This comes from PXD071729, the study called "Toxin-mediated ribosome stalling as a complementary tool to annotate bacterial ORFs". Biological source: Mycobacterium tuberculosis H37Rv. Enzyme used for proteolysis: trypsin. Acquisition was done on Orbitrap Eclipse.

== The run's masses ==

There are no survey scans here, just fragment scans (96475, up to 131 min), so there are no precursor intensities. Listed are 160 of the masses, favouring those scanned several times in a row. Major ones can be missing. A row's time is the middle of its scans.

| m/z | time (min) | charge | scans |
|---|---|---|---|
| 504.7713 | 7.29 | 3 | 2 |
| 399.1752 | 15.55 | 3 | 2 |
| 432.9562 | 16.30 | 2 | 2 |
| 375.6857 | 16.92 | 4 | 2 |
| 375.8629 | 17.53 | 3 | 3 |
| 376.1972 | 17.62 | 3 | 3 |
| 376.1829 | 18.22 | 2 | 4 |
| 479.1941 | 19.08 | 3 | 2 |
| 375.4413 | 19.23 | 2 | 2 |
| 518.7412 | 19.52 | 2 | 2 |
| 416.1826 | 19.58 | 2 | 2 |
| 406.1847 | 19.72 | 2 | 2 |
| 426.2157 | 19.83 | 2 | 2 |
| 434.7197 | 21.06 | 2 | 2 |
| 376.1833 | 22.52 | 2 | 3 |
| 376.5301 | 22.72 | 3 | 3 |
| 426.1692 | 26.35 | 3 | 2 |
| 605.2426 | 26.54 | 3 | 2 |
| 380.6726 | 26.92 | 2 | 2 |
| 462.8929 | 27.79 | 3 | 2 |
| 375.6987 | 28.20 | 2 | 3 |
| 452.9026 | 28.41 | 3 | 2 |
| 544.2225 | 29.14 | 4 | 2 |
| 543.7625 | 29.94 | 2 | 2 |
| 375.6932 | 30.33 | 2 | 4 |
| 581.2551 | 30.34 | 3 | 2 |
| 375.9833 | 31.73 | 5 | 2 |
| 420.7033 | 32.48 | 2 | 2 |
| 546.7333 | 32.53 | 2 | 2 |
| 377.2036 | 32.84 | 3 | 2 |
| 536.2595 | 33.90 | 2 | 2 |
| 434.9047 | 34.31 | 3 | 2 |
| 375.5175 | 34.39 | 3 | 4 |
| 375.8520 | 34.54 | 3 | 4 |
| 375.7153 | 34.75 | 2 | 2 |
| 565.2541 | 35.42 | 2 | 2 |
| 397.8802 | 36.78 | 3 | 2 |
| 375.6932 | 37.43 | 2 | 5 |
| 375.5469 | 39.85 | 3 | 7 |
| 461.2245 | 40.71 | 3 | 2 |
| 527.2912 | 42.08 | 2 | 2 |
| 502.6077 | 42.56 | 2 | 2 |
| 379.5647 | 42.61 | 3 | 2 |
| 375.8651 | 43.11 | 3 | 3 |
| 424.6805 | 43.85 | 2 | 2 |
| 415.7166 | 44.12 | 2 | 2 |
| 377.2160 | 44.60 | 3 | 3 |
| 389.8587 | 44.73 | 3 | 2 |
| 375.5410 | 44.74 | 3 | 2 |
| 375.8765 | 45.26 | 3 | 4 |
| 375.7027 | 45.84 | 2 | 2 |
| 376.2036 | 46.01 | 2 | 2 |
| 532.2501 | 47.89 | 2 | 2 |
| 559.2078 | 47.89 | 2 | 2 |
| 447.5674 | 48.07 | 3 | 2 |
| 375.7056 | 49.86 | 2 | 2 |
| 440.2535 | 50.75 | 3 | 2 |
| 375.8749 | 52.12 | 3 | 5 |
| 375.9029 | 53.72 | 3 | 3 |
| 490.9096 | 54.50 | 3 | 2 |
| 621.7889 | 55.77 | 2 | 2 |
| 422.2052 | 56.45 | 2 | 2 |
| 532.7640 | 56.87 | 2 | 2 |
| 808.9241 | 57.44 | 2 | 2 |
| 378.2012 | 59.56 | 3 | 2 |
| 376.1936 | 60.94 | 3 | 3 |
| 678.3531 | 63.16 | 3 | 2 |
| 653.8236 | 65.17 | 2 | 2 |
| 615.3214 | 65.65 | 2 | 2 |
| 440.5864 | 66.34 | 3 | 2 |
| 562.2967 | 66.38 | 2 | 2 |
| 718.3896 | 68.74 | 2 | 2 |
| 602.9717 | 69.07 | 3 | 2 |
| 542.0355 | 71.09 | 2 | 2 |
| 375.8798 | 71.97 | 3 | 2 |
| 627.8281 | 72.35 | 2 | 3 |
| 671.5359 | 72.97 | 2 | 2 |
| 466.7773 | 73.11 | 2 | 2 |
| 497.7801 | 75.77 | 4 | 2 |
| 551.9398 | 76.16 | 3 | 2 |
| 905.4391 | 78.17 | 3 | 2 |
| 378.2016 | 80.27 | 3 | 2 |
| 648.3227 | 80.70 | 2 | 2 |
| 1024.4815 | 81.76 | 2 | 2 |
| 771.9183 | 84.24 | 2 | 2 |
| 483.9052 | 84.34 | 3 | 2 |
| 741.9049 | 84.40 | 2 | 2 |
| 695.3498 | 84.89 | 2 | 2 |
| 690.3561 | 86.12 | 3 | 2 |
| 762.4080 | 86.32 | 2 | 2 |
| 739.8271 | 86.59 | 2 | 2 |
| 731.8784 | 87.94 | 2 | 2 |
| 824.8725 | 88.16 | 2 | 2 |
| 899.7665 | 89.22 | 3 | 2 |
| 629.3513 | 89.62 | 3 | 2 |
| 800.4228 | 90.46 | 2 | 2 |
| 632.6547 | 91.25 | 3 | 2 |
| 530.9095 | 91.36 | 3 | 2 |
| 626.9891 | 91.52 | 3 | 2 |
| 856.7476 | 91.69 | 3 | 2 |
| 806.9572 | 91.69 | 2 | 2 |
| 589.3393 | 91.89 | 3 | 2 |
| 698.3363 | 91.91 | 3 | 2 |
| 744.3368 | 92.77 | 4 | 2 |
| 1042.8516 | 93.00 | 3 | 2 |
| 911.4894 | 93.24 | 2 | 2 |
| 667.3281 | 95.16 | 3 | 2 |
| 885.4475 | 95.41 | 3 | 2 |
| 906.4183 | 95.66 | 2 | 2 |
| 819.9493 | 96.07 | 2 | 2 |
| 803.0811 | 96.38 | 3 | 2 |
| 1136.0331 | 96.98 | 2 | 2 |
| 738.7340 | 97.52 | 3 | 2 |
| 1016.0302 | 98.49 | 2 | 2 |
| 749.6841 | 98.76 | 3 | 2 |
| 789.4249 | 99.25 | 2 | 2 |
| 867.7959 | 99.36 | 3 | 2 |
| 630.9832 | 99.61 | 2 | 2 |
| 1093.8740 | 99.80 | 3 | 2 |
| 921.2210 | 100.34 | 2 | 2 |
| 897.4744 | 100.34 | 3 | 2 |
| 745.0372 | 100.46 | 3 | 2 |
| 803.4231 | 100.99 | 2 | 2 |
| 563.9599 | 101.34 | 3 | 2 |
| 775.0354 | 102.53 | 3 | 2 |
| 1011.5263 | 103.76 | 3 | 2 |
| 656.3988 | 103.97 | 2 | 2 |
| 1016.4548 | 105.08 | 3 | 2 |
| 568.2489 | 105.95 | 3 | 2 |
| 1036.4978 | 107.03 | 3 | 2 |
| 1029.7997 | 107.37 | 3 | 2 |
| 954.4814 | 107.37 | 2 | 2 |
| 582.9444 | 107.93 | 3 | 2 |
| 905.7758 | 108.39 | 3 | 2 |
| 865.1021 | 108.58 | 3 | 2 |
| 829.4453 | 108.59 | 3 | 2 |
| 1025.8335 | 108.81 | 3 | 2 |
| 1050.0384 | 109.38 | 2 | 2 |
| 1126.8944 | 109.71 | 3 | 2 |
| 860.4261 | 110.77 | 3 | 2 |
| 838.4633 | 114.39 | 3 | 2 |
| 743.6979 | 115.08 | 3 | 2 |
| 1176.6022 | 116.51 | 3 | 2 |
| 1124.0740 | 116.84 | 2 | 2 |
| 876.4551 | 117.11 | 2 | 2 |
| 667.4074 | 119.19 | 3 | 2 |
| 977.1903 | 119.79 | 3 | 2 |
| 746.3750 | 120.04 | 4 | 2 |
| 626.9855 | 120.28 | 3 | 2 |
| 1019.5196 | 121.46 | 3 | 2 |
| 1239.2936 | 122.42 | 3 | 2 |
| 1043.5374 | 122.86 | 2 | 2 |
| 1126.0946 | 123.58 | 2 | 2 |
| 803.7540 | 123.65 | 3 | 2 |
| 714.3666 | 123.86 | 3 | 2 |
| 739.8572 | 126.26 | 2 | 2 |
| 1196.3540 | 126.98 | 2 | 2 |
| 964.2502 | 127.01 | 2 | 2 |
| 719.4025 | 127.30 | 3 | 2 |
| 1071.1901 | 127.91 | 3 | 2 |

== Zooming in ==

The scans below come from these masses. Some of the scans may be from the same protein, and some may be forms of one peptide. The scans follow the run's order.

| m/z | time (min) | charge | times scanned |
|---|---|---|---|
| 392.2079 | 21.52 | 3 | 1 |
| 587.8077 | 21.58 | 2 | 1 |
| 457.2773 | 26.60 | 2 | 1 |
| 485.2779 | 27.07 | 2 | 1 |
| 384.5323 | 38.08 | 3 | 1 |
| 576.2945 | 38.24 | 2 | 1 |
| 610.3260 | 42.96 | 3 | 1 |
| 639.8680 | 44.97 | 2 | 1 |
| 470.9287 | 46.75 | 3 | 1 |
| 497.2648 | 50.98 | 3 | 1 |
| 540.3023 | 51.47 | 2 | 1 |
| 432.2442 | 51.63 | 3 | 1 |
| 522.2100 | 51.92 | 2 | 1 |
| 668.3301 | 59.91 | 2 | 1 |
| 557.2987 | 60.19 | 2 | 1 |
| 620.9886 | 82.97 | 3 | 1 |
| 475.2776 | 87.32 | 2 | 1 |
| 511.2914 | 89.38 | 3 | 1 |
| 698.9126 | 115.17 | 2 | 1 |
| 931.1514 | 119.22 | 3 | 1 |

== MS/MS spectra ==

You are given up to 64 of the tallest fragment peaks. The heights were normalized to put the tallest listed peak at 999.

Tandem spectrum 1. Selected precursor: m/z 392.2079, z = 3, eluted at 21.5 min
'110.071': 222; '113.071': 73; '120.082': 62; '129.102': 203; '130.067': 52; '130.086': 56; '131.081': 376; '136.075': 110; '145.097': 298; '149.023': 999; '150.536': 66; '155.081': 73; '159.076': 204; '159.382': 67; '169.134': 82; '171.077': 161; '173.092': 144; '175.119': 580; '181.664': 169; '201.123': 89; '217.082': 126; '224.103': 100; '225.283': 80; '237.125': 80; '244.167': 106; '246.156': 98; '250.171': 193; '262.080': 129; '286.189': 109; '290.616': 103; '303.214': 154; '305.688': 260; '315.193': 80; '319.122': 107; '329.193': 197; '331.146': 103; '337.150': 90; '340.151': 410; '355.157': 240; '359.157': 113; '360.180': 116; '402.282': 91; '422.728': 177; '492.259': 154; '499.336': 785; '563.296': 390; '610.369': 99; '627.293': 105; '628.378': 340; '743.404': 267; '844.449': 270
Leading candidate: ASTATDEPVKR
Confidence: secure
Protein: RNA polymerase sigma factor SigA (sigA, P9WGI1)
What each peak is:
| m/z | ion |
|---|---|
| 175.119 | y1 |
| 303.214 | y2 |
| 402.282 | y3 |
| 499.336 | y4 |
| 250.171 | y4^2 |
| 628.378 | y5 |
| 743.404 | y6 |
| 844.449 | y7 |
| 422.728 | y7^2 |
| 159.076 | b2 |
| 286.189 | y2-NH3 |
| 610.369 | y5-H2O |
| 305.688 | y5-H2O^2 |
| 131.081 | a2 |
| 145.097 | internal TA-CO |
| 155.081 | internal TA-H2O |
| 173.092 | internal TA |
| 217.082 | internal TD |

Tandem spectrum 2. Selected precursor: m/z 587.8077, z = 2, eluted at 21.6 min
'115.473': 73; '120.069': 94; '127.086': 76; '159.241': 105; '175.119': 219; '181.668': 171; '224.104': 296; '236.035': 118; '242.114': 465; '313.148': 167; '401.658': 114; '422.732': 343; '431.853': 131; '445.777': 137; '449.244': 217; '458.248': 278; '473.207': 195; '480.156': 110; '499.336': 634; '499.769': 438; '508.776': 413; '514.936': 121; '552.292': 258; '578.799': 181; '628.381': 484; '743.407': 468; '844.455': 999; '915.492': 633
The same neutral mass as scan 1, at another charge and at about the same time. Recurring here: that scan's y1, y4, y5, y6, y7 and y7^2.
Leading candidate: ASTATDEPVKR
Confidence: secure
Protein: RNA polymerase sigma factor SigA (sigA, P9WGI1)
What each peak is:
| m/z | ion |
|---|---|
| 175.119 | y1 |
| 499.336 | y4 |
| 628.381 | y5 |
| 743.407 | y6 |
| 844.455 | y7 |
| 422.732 | y7^2 |
| 915.492 | y8 |
| 458.248 | y8^2 |
| 508.776 | y9^2 |
| 552.292 | y10^2 |
| 449.244 | y8-H2O^2 |
| 499.769 | y9-H2O^2 |
| 242.114 | b3-H2O |
| 313.148 | b4-H2O |
| 578.799 | precursor-H2O^2 |

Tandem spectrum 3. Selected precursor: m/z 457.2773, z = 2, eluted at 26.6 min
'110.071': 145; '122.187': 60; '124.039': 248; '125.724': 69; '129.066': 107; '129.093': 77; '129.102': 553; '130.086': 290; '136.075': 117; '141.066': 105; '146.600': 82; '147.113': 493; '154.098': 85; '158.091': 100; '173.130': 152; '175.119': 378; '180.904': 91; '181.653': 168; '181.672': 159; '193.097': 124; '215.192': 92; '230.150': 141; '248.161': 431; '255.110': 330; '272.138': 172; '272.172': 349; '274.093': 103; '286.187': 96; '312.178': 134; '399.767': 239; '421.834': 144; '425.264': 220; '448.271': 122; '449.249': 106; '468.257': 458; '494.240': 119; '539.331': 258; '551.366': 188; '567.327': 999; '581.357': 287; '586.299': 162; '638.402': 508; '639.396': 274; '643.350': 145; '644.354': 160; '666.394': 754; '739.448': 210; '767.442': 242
Leading candidate: DRPVVVTK
Confidence: secure
Protein: AbiEi antitoxin C-terminal domain-containing protein (Rv2827c, P71625)
What each peak is:
| m/z | ion |
|---|---|
| 147.113 | y1 |
| 248.161 | y2 |
| 399.767 | y7^2 |
| 272.138 | b2 |
| 468.257 | b4 |
| 567.327 | b5 |
| 666.394 | b6 |
| 767.442 | b7 |
| 129.102 | y1-H2O |
| 130.086 | y1-NH3 |
| 230.150 | y2-H2O |
| 255.110 | b2-NH3 |
| 539.331 | a5 |
| 638.402 | a6 |
| 739.448 | a7 |
| 448.271 | precursor-H2O^2 |

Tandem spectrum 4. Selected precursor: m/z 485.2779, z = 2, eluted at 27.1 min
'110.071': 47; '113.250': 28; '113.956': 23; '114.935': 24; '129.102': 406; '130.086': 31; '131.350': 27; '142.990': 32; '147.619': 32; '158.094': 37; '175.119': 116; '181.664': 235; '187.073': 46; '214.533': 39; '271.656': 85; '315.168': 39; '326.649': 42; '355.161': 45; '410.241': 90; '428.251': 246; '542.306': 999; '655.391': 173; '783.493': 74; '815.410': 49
Leading candidate: GEKLPAAQR
Confidence: secure
Protein: RNA polymerase sigma factor SigA (sigA, P9WGI1)
What each peak is:
| m/z | ion |
|---|---|
| 175.119 | y1 |
| 542.306 | y5 |
| 271.656 | y5^2 |
| 655.391 | y6 |
| 783.493 | y7 |
| 187.073 | b2 |
| 315.168 | b3 |
| 428.251 | b4 |
| 158.094 | y1-NH3 |
| 410.241 | b4-H2O |

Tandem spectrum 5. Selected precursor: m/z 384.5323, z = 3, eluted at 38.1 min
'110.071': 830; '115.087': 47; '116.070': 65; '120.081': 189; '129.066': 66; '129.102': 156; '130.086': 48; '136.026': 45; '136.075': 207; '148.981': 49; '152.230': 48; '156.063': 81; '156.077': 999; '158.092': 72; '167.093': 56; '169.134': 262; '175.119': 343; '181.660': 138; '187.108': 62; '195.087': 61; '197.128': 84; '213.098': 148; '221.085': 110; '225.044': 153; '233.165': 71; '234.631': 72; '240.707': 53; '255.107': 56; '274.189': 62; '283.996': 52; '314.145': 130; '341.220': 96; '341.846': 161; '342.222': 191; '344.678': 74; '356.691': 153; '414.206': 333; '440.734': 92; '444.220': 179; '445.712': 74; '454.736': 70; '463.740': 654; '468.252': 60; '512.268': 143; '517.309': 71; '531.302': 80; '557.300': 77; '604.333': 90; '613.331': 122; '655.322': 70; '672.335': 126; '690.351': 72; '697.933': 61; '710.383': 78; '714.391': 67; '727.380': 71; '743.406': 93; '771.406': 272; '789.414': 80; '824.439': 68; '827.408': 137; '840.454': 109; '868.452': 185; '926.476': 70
Leading candidate: GAPVDRLETGH
Confidence: secure
Protein: Possible transcriptional regulatory protein (Probably TetR-family) (Rv0238, O53661)
What each peak is:
| m/z | ion |
|---|---|
| 156.077 | y1 |
| 213.098 | y2 |
| 314.145 | y3 |
| 356.691 | y6^2 |
| 827.408 | y7 |
| 414.206 | y7^2 |
| 926.476 | y8 |
| 463.740 | y8^2 |
| 512.268 | y9^2 |
| 341.846 | y9^3 |
| 129.066 | b2 |
| 195.087 | y2-H2O |
| 454.736 | y8-H2O^2 |
| 169.134 | internal PV-CO |
| 197.128 | internal PV |
| 710.383 | internal PVDRLE |
| 110.071 | H immonium |

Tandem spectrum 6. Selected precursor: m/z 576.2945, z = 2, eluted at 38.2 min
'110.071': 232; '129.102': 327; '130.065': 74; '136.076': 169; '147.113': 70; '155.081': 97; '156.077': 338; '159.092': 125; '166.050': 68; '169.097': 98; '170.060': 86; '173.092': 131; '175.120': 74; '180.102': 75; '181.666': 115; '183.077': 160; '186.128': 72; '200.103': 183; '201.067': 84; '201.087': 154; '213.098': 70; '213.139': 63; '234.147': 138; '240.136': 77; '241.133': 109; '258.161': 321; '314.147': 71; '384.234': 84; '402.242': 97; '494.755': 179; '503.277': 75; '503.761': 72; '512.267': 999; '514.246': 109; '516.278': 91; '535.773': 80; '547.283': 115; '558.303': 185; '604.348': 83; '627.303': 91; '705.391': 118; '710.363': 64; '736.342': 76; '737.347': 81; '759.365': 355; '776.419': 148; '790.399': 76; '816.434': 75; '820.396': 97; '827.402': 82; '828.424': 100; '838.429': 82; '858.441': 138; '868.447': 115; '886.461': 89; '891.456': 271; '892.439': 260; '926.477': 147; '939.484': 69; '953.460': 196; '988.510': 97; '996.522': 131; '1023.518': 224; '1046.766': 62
Same neutral mass as scan 5, in a different charge state and at about the same time. Shared peaks include scan 5's y1, y2, y3, y7, y8 and y9^2.
Leading candidate: GAPVDRLETGH
Confidence: secure
Protein: Possible transcriptional regulatory protein (Probably TetR-family) (Rv0238, O53661)
What each peak is:
| m/z | ion |
|---|---|
| 156.077 | y1 |
| 213.098 | y2 |
| 314.147 | y3 |
| 827.402 | y7 |
| 926.477 | y8 |
| 1023.518 | y9 |
| 512.267 | y9^2 |
| 838.429 | b8 |
| 939.484 | b9 |
| 996.522 | b10 |
| 503.761 | y9-NH3^2 |
| 110.071 | H immonium |

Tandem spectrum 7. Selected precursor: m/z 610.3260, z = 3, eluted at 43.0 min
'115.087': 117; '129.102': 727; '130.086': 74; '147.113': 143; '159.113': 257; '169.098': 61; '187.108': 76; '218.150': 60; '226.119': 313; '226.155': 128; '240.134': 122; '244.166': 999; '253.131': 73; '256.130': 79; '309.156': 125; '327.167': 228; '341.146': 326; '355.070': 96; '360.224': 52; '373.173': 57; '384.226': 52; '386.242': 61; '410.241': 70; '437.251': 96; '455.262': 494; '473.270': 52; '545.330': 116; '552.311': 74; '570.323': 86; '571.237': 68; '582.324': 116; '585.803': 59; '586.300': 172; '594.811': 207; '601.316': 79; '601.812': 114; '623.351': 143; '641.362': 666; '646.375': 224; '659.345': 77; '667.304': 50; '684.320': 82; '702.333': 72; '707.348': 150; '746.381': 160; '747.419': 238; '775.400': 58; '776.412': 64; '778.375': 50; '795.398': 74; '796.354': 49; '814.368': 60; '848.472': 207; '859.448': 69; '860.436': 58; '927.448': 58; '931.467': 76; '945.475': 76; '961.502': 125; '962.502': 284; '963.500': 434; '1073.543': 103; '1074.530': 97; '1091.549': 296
Leading candidate: SVKPASAPQDTTTSTIPK
Confidence: secure
Protein: RNA polymerase sigma factor SigA (sigA, P9WGI1)
What each peak is:
| m/z | ion |
|---|---|
| 147.113 | y1 |
| 244.166 | y2 |
| 545.330 | y5 |
| 646.375 | y6 |
| 747.419 | y7 |
| 848.472 | y8 |
| 963.500 | y9 |
| 1091.549 | y10 |
| 594.811 | y11^2 |
| 187.108 | b2 |
| 570.323 | b6 |
| 641.362 | b7 |
| 129.102 | y1-H2O |
| 130.086 | y1-NH3 |
| 226.155 | y2-H2O |
| 1073.543 | y10-H2O |
| 1074.530 | y10-NH3 |
| 585.803 | y11-H2O^2 |
| 586.300 | y11-NH3^2 |
| 169.098 | b2-H2O |
| 552.311 | b6-H2O |
| 623.351 | b7-H2O |
| 159.113 | a2 |
| 226.119 | internal PQ |
| 256.130 | internal PAS |
| 327.167 | internal PASA |
| 341.146 | internal PQD |
| 384.226 | internal KPAS |

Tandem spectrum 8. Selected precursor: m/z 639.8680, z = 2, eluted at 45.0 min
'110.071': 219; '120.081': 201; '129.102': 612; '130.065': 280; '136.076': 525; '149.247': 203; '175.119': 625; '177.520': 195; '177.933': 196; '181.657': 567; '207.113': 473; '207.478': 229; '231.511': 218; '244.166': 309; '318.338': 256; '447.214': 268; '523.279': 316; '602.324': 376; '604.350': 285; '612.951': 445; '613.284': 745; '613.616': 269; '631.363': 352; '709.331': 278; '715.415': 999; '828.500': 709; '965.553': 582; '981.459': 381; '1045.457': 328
Leading candidate: AKNHLLEANLR
Confidence: secure
Protein: RNA polymerase sigma factor SigA (sigA, P9WGI1)
What each peak is:
| m/z | ion |
|---|---|
| 175.119 | y1 |
| 602.324 | y5 |
| 715.415 | y6 |
| 828.500 | y7 |
| 965.553 | y8 |
| 604.350 | y10^2 |
| 631.363 | precursor-NH3^2 |
| 110.071 | H immonium |

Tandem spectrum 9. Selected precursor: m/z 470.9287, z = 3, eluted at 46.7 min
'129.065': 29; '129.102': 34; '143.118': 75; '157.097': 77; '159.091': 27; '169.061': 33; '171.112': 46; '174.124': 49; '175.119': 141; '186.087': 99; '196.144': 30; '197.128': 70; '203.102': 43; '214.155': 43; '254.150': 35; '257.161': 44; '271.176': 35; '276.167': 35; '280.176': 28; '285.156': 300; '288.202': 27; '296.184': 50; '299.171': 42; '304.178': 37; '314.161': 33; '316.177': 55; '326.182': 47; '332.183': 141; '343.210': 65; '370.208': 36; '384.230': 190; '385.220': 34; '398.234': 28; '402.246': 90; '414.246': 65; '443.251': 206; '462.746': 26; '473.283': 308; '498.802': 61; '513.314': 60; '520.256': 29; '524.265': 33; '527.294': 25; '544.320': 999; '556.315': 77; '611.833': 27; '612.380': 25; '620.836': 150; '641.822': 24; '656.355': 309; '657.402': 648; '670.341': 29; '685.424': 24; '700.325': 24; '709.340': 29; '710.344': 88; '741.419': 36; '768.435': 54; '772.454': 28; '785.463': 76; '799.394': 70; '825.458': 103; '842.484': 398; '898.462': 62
Leading candidate: VAEDRVEVVAPAR
Confidence: secure
Protein: GTP cyclohydrolase 1 type 2 homolog (Rv2230c, P9WFM1)
What each peak is:
| m/z | ion |
|---|---|
| 175.119 | y1 |
| 343.210 | y3 |
| 414.246 | y4 |
| 513.314 | y5 |
| 257.161 | y5^2 |
| 612.380 | y6 |
| 741.419 | y7 |
| 498.802 | y9^2 |
| 556.315 | y10^2 |
| 620.836 | y11^2 |
| 656.355 | y12^2 |
| 171.112 | b2 |
| 799.394 | b7 |
| 898.462 | b8 |
| 326.182 | y3-NH3 |
| 611.833 | y11-H2O^2 |
| 143.118 | a2 |
| 385.220 | internal RVE |
Probable co-eluting peptide: VGQIAANIR/2 at m/z 471.28, with b2 157.097, b3 285.156, y2 288.202, y3 402.246, y4 473.283, y5 544.320, y6 657.402, y7 785.463, y8 842.484

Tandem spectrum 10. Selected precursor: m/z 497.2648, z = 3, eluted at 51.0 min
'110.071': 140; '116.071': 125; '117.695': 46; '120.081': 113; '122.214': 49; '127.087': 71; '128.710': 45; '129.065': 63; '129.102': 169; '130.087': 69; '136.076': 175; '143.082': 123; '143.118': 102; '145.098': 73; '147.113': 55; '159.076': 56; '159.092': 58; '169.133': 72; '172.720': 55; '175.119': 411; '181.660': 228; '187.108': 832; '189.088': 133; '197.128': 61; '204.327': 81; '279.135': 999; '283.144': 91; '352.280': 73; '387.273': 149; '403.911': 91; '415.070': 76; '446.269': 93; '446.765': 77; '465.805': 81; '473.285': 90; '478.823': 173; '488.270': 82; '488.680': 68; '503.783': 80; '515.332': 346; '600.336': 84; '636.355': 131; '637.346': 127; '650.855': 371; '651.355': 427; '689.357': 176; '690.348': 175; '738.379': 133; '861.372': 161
Leading candidate: STTNRDEGIQVLR selected as M+1
Confidence: secure
Protein: Probable transcriptional regulatory protein (Rv1773c, O06806)
What each peak is:
| m/z | ion |
|---|---|
| 175.119 | y1 |
| 387.273 | y3 |
| 515.332 | y4 |
| 600.336 | y10^2 |
| 650.855 | y11^2 |
| 189.088 | b2 |
| 861.372 | b8 |
| 651.355 | y11^2 13C |

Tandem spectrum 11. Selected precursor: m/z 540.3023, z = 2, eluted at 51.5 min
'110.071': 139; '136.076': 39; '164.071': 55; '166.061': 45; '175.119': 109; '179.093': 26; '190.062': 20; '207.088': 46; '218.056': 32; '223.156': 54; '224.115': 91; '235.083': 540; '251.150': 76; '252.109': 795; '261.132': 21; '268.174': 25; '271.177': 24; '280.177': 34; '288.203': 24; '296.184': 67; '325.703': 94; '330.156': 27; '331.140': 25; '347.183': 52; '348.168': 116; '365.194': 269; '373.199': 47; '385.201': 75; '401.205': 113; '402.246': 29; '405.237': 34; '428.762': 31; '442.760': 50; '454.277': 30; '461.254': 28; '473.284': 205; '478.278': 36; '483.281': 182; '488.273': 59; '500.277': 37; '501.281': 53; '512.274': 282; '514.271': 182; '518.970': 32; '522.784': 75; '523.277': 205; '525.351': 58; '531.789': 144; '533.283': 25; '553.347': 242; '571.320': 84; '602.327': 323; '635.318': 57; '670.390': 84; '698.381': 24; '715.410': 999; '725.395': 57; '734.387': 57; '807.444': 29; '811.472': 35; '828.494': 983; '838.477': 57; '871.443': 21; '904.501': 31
Against scan 8, this peptide measures about 199.13 Da lighter. Shared peaks include that scan's y1, y5, y6 and y7.
Leading candidate: NHLLEANLR
Confidence: secure
Protein: RNA polymerase sigma factor SigA (sigA, P9WGI1)
What each peak is:
| m/z | ion |
|---|---|
| 175.119 | y1 |
| 288.203 | y2 |
| 402.246 | y3 |
| 473.284 | y4 |
| 602.327 | y5 |
| 715.410 | y6 |
| 828.494 | y7 |
| 483.281 | y8^2 |
| 252.109 | b2 |
| 365.194 | b3 |
| 478.278 | b4 |
| 271.177 | y2-NH3 |
| 698.381 | y6-NH3 |
| 811.472 | y7-NH3 |
| 235.083 | b2-NH3 |
| 347.183 | b3-H2O |
| 348.168 | b3-NH3 |
| 461.254 | b4-NH3 |
| 224.115 | a2 |
| 531.789 | precursor-NH3^2 |
| 223.156 | internal HL-CO |
| 251.150 | internal HL |
| 110.071 | H immonium |

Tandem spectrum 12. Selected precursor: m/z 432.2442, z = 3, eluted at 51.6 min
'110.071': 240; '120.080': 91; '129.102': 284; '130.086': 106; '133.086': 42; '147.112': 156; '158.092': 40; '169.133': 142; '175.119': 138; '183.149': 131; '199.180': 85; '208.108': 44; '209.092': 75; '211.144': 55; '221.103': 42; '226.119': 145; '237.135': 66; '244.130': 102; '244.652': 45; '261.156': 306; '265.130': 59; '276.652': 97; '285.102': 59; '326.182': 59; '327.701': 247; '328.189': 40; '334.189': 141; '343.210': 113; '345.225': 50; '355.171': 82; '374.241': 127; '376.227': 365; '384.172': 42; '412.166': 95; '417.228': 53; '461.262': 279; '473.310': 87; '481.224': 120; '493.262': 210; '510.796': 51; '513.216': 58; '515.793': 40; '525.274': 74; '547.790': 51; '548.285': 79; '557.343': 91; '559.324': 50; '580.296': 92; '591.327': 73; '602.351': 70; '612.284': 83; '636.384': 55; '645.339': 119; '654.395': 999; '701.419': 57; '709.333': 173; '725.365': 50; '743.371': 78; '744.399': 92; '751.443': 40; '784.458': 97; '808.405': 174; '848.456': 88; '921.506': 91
Leading candidate: IPVHM(ox)VEVINK
Confidence: secure
Protein: RNA polymerase sigma factor SigA (sigA, P9WGI1)
What each peak is:
| m/z | ion |
|---|---|
| 147.112 | y1 |
| 261.156 | y2 |
| 374.241 | y3 |
| 473.310 | y4 |
| 602.351 | y5 |
| 701.419 | y6 |
| 848.456 | y7 |
| 493.262 | y8^2 |
| 591.327 | y10^2 |
| 211.144 | b2 |
| 129.102 | y1-H2O |
| 130.086 | y1-NH3 |
| 244.130 | y2-NH3 |
| 784.458 | y7-CH4SO |
| 461.262 | y8-CH4SO^2 |
| 559.324 | y10-CH4SO^2 |
| 183.149 | a2 |
| 328.189 | internal VEV |
| 334.189 | internal PVH |
| 384.172 | internal VHM(ox) |
| 481.224 | internal PVHM(ox) |
| 513.216 | internal HM(ox)VE |
| 580.296 | internal PVHM(ox)V |
| 709.333 | internal PVHM(ox)VE |
| 110.071 | H immonium |
Probable co-eluting peptide: LPPTLPAR/2 at m/z 432.77, with y1 175.119, y3 343.210, y5 557.343, y6 654.395, y7 751.443

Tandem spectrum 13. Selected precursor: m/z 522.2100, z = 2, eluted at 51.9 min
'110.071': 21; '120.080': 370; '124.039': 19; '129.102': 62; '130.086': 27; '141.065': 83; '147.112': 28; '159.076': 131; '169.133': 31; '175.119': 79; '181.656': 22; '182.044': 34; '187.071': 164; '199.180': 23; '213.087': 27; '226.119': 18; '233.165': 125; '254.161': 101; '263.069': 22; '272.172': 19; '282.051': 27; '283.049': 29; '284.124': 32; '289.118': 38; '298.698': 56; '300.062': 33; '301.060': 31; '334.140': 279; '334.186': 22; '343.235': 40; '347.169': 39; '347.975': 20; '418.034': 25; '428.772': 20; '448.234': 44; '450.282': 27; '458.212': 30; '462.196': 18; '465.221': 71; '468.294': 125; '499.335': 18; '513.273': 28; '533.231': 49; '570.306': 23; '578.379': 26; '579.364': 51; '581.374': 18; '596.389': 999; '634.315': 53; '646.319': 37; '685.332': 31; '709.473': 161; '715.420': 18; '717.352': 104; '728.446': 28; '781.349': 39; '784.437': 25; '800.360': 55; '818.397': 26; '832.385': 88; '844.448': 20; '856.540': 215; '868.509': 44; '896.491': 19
Leading candidate: DM(ox)M(ox)WIC(cam)R
Confidence: probable
Protein: RNA polymerase sigma factor SigA (sigA, P9WGI1)
What each peak is:
| m/z | ion |
|---|---|
| 175.119 | y1 |
| 448.234 | y3 |
| 634.315 | y4 |
| 781.349 | y5 |
| 263.069 | b2 |
| 717.352 | y5-CH4SO |
Probable co-eluting peptide: GEFIPRPVK/2 at m/z 521.81, with y1 147.112, b2 187.071, b3 334.140, y3 343.235, y4 499.335, y5 596.389, y6 709.473, y7 856.540

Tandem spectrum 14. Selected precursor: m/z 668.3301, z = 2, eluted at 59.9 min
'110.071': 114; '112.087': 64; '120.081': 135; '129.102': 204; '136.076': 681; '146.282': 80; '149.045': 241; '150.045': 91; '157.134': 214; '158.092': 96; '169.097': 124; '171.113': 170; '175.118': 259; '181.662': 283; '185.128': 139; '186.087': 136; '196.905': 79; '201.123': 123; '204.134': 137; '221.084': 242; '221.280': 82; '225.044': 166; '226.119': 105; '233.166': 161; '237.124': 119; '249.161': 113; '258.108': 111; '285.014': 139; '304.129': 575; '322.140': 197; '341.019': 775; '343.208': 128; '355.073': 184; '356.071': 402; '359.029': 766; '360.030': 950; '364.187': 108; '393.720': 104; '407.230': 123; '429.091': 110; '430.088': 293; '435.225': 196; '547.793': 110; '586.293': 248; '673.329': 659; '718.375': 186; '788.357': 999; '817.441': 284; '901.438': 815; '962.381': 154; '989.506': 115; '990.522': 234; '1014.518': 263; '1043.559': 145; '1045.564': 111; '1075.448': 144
Leading candidate: ASYLLDSGGEPAR
Confidence: secure
Protein: AbiEi antitoxin C-terminal domain-containing protein (Rv2827c, P71625)
What each peak is:
| m/z | ion |
|---|---|
| 175.118 | y1 |
| 343.208 | y3 |
| 586.293 | y6 |
| 673.329 | y7 |
| 788.357 | y8 |
| 901.438 | y9 |
| 1014.518 | y10 |
| 322.140 | b3 |
| 435.225 | b4 |
| 158.092 | y1-NH3 |
| 304.129 | b3-H2O |
| 407.230 | a4 |
| 364.187 | internal SYL |
| 112.087 | R-NH3 immonium |
| 136.076 | Y immonium |

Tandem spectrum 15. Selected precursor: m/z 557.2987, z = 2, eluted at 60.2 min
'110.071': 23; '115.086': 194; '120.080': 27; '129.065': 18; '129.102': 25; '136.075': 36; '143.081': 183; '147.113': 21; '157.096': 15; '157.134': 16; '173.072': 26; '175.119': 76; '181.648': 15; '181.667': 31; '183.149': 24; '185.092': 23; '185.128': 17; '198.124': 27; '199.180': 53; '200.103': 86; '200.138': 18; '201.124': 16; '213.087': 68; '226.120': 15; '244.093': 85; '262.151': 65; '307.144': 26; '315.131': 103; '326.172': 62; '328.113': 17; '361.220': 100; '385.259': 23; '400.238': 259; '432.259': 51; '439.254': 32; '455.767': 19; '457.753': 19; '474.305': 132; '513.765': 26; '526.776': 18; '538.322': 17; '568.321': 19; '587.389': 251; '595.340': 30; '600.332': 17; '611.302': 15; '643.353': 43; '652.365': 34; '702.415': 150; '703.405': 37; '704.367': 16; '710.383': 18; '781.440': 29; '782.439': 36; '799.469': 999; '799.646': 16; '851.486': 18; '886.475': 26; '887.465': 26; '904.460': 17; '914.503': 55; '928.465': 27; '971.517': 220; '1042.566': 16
Leading candidate: AAGDPDLLVSR
Confidence: secure
Protein: GTP cyclohydrolase 1 type 2 homolog (Rv2230c, P9WFM1)
What each peak is:
| m/z | ion |
|---|---|
| 175.119 | y1 |
| 262.151 | y2 |
| 361.220 | y3 |
| 474.305 | y4 |
| 587.389 | y5 |
| 702.415 | y6 |
| 799.469 | y7 |
| 400.238 | y7^2 |
| 914.503 | y8 |
| 457.753 | y8^2 |
| 971.517 | y9 |
| 143.081 | b2 |
| 200.103 | b3 |
| 315.131 | b4 |
| 782.439 | y7-NH3 |
| 115.086 | a2 |
| 129.065 | internal AG |
| 185.092 | internal DP-CO |
| 213.087 | internal DP |
| 244.093 | internal AGD |
| 326.172 | internal PDL |
| 328.113 | internal DPD |
| 439.254 | internal PDLL |
| 538.322 | internal PDLLV |

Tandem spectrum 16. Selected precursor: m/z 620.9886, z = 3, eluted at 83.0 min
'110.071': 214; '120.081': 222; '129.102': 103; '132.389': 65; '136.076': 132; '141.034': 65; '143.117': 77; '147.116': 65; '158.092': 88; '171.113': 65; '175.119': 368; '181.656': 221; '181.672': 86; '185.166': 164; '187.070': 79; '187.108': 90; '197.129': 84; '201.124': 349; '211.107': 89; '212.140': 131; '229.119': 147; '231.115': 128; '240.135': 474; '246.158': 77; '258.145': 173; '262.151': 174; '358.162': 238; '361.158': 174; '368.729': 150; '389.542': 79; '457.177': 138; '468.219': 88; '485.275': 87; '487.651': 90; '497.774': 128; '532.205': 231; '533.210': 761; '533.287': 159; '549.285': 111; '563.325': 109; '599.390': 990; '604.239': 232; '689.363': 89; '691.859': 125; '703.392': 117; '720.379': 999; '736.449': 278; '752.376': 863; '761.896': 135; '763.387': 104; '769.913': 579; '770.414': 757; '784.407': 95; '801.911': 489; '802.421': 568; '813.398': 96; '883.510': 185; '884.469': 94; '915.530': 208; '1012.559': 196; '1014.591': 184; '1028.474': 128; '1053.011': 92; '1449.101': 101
Leading candidate: unknown

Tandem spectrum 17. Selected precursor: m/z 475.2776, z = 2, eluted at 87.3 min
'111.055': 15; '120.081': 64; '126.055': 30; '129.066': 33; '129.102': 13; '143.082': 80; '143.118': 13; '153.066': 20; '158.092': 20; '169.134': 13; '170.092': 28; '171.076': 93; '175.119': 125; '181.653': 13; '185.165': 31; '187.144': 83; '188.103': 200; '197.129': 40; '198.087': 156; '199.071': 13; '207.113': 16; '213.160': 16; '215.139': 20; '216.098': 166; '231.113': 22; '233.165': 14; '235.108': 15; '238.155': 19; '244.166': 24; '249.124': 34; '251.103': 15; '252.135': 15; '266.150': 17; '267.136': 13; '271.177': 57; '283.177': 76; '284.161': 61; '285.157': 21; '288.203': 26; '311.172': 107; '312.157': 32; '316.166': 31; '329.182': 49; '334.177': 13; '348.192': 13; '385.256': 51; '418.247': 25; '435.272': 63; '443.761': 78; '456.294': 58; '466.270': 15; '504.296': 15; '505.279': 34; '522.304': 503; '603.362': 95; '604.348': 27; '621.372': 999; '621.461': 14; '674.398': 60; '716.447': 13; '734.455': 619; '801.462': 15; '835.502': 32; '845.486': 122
Leading candidate: NTIVSFLR
Confidence: secure
Protein: Possible transcriptional regulatory protein (Probably TetR-family) (Rv0238, O53661)
What each peak is:
| m/z | ion |
|---|---|
| 175.119 | y1 |
| 288.203 | y2 |
| 435.272 | y3 |
| 522.304 | y4 |
| 621.372 | y5 |
| 734.455 | y6 |
| 835.502 | y7 |
| 216.098 | b2 |
| 329.182 | b3 |
| 158.092 | y1-NH3 |
| 271.177 | y2-NH3 |
| 418.247 | y3-NH3 |
| 504.296 | y4-H2O |
| 505.279 | y4-NH3 |
| 603.362 | y5-H2O |
| 604.348 | y5-NH3 |
| 716.447 | y6-H2O |
| 198.087 | b2-H2O |
| 199.071 | b2-NH3 |
| 311.172 | b3-H2O |
| 312.157 | b3-NH3 |
| 188.103 | a2 |
| 466.270 | precursor-H2O^2 |
| 185.165 | internal IV-CO |
| 187.144 | internal TI-CO |
| 197.129 | internal TI-H2O |
| 207.113 | internal SF-CO |
| 213.160 | internal IV |
| 215.139 | internal TI |
| 235.108 | internal SF |
| 316.166 | internal VSF-H2O |
| 334.177 | internal VSF |
| 348.192 | internal SFL |
| 120.081 | F immonium |

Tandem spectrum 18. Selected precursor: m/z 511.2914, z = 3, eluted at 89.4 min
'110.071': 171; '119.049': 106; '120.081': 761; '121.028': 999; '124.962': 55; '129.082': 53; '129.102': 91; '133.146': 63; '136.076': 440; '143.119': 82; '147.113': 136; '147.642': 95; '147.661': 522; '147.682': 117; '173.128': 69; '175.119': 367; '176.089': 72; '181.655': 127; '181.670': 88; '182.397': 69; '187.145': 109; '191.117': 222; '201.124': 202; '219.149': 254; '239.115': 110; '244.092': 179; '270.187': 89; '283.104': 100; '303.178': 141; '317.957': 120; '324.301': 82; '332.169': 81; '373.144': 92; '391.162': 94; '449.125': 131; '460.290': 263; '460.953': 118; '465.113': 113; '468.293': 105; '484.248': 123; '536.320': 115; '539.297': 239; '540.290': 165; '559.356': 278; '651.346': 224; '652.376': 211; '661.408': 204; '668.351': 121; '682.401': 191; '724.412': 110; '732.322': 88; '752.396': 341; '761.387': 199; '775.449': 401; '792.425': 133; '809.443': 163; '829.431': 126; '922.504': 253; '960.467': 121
Leading candidate: RLPDGLASYVSVVR
Confidence: secure
Protein: AbiEi antitoxin C-terminal domain-containing protein (Rv2827c, P71625)
What each peak is:
| m/z | ion |
|---|---|
| 175.119 | y1 |
| 460.290 | y4 |
| 559.356 | y5 |
| 809.443 | y7 |
| 270.187 | b2 |
| 539.297 | b5 |
| 652.376 | b6 |
| 129.082 | y2-NH3^2 |
| 792.425 | b8-H2O |
| 136.076 | Y immonium |

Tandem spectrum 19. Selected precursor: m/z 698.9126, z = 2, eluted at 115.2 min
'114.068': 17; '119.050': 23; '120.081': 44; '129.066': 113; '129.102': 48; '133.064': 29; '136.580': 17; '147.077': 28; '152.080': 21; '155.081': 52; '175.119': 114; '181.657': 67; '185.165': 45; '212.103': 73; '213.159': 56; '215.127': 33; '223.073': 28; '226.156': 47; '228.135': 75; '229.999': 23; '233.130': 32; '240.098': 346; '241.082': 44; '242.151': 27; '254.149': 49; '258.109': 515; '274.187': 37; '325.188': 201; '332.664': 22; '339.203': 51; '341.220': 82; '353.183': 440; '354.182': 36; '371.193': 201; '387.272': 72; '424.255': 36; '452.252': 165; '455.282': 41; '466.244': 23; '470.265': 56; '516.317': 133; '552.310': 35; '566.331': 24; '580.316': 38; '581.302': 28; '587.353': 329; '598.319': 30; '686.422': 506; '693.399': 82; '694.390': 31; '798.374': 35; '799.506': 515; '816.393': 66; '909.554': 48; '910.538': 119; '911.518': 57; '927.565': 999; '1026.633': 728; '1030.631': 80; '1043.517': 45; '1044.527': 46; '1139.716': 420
Leading candidate: EQIVQLVAELVR
Confidence: secure
Protein: Possible transcriptional regulatory protein (Probably TetR-family) (Rv0238, O53661)
What each peak is:
| m/z | ion |
|---|---|
| 175.119 | y1 |
| 274.187 | y2 |
| 387.272 | y3 |
| 516.317 | y4 |
| 587.353 | y5 |
| 686.422 | y6 |
| 799.506 | y7 |
| 927.565 | y8 |
| 1026.633 | y9 |
| 1139.716 | y10 |
| 258.109 | b2 |
| 371.193 | b3 |
| 470.265 | b4 |
| 598.319 | b5 |
| 909.554 | y8-H2O |
| 910.538 | y8-NH3 |
| 455.282 | y8-H2O^2 |
| 240.098 | b2-H2O |
| 241.082 | b2-NH3 |
| 353.183 | b3-H2O |
| 452.252 | b4-H2O |
| 580.316 | b5-H2O |
| 693.399 | b6-H2O |
| 185.165 | internal IV-CO |
| 213.159 | internal IV |
| 228.135 | internal VQ |
| 242.151 | internal QI |
| 341.220 | internal QIV |

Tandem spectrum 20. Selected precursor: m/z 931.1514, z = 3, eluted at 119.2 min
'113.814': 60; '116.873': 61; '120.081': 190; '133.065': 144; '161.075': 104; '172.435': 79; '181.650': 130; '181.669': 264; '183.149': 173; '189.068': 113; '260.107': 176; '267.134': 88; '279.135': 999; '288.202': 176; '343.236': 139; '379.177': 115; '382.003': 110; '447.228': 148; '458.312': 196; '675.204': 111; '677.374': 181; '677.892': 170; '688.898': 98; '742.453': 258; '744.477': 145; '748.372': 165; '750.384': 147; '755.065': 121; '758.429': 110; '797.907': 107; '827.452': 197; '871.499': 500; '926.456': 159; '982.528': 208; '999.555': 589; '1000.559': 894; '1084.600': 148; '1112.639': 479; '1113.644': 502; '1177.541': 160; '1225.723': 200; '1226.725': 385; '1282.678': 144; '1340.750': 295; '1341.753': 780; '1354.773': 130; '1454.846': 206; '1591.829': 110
Leading candidate: no reliable match

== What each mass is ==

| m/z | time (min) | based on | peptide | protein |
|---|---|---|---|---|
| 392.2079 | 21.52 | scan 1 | ASTATDEPVKR | sigA |
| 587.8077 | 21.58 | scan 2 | ASTATDEPVKR | sigA |
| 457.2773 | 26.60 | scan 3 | DRPVVVTK | AbiEi antitoxin C-terminal domain-containing protein (P71625) |
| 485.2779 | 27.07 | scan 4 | GEKLPAAQR | sigA |
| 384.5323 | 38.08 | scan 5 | GAPVDRLETGH | Possible transcriptional regulatory protein (Probably TetR-family) (O53661) |
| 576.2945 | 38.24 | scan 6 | GAPVDRLETGH | Possible transcriptional regulatory protein (Probably TetR-family) (O53661) |
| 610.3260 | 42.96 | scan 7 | SVKPASAPQDTTTSTIPK | sigA |
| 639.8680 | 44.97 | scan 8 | AKNHLLEANLR | sigA |
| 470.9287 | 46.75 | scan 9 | VAEDRVEVVAPAR | Rv2230c |
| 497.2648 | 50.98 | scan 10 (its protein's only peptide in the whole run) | STTNRDEGIQVLR selected as M+1 | Probable transcriptional regulatory protein (O06806) (rests on one peptide) |
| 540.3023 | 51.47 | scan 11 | NHLLEANLR | sigA |
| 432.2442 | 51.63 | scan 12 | IPVHM(ox)VEVINK | sigA |
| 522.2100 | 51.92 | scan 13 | DM(ox)M(ox)WIC(cam)R | sigA |
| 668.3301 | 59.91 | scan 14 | ASYLLDSGGEPAR | AbiEi antitoxin C-terminal domain-containing protein (P71625) |
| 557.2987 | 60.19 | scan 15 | AAGDPDLLVSR | Rv2230c |
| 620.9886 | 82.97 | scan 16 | not assigned | - |
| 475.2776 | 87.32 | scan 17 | NTIVSFLR | Possible transcriptional regulatory protein (Probably TetR-family) (O53661) |
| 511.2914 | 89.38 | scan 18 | RLPDGLASYVSVVR | AbiEi antitoxin C-terminal domain-containing protein (P71625) |
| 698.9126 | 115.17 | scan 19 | EQIVQLVAELVR | Possible transcriptional regulatory protein (Probably TetR-family) (O53661) |
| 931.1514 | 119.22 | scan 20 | not assigned | - |

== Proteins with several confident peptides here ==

- Scans 1, 2, 4, 7, 8, 11, 12 and 13: 7 peptides of RNA polymerase sigma factor SigA (sigA, P9WGI1). These scans cover residues 6-16, 57-74, 270-278, 280-286, 291-301 and 368-378 of its 528 residues.
- Scans 3, 14 and 18: 3 peptides of AbiEi antitoxin C-terminal domain-containing protein (Rv2827c, P71625). These scans cover residues 25-32, 130-143 and 231-243 of its 295 residues.
- Scans 5, 6, 17 and 19: 3 peptides of Possible transcriptional regulatory protein (Probably TetR-family) (Rv0238, O53661). These scans cover residues 91-98, 129-140 and 194-204 of its 204 residues.
- Scans 9 and 15: 2 peptides of GTP cyclohydrolase 1 type 2 homolog (Rv2230c, P9WFM1). These scans cover residues 196-208 and 274-284 of its 379 residues.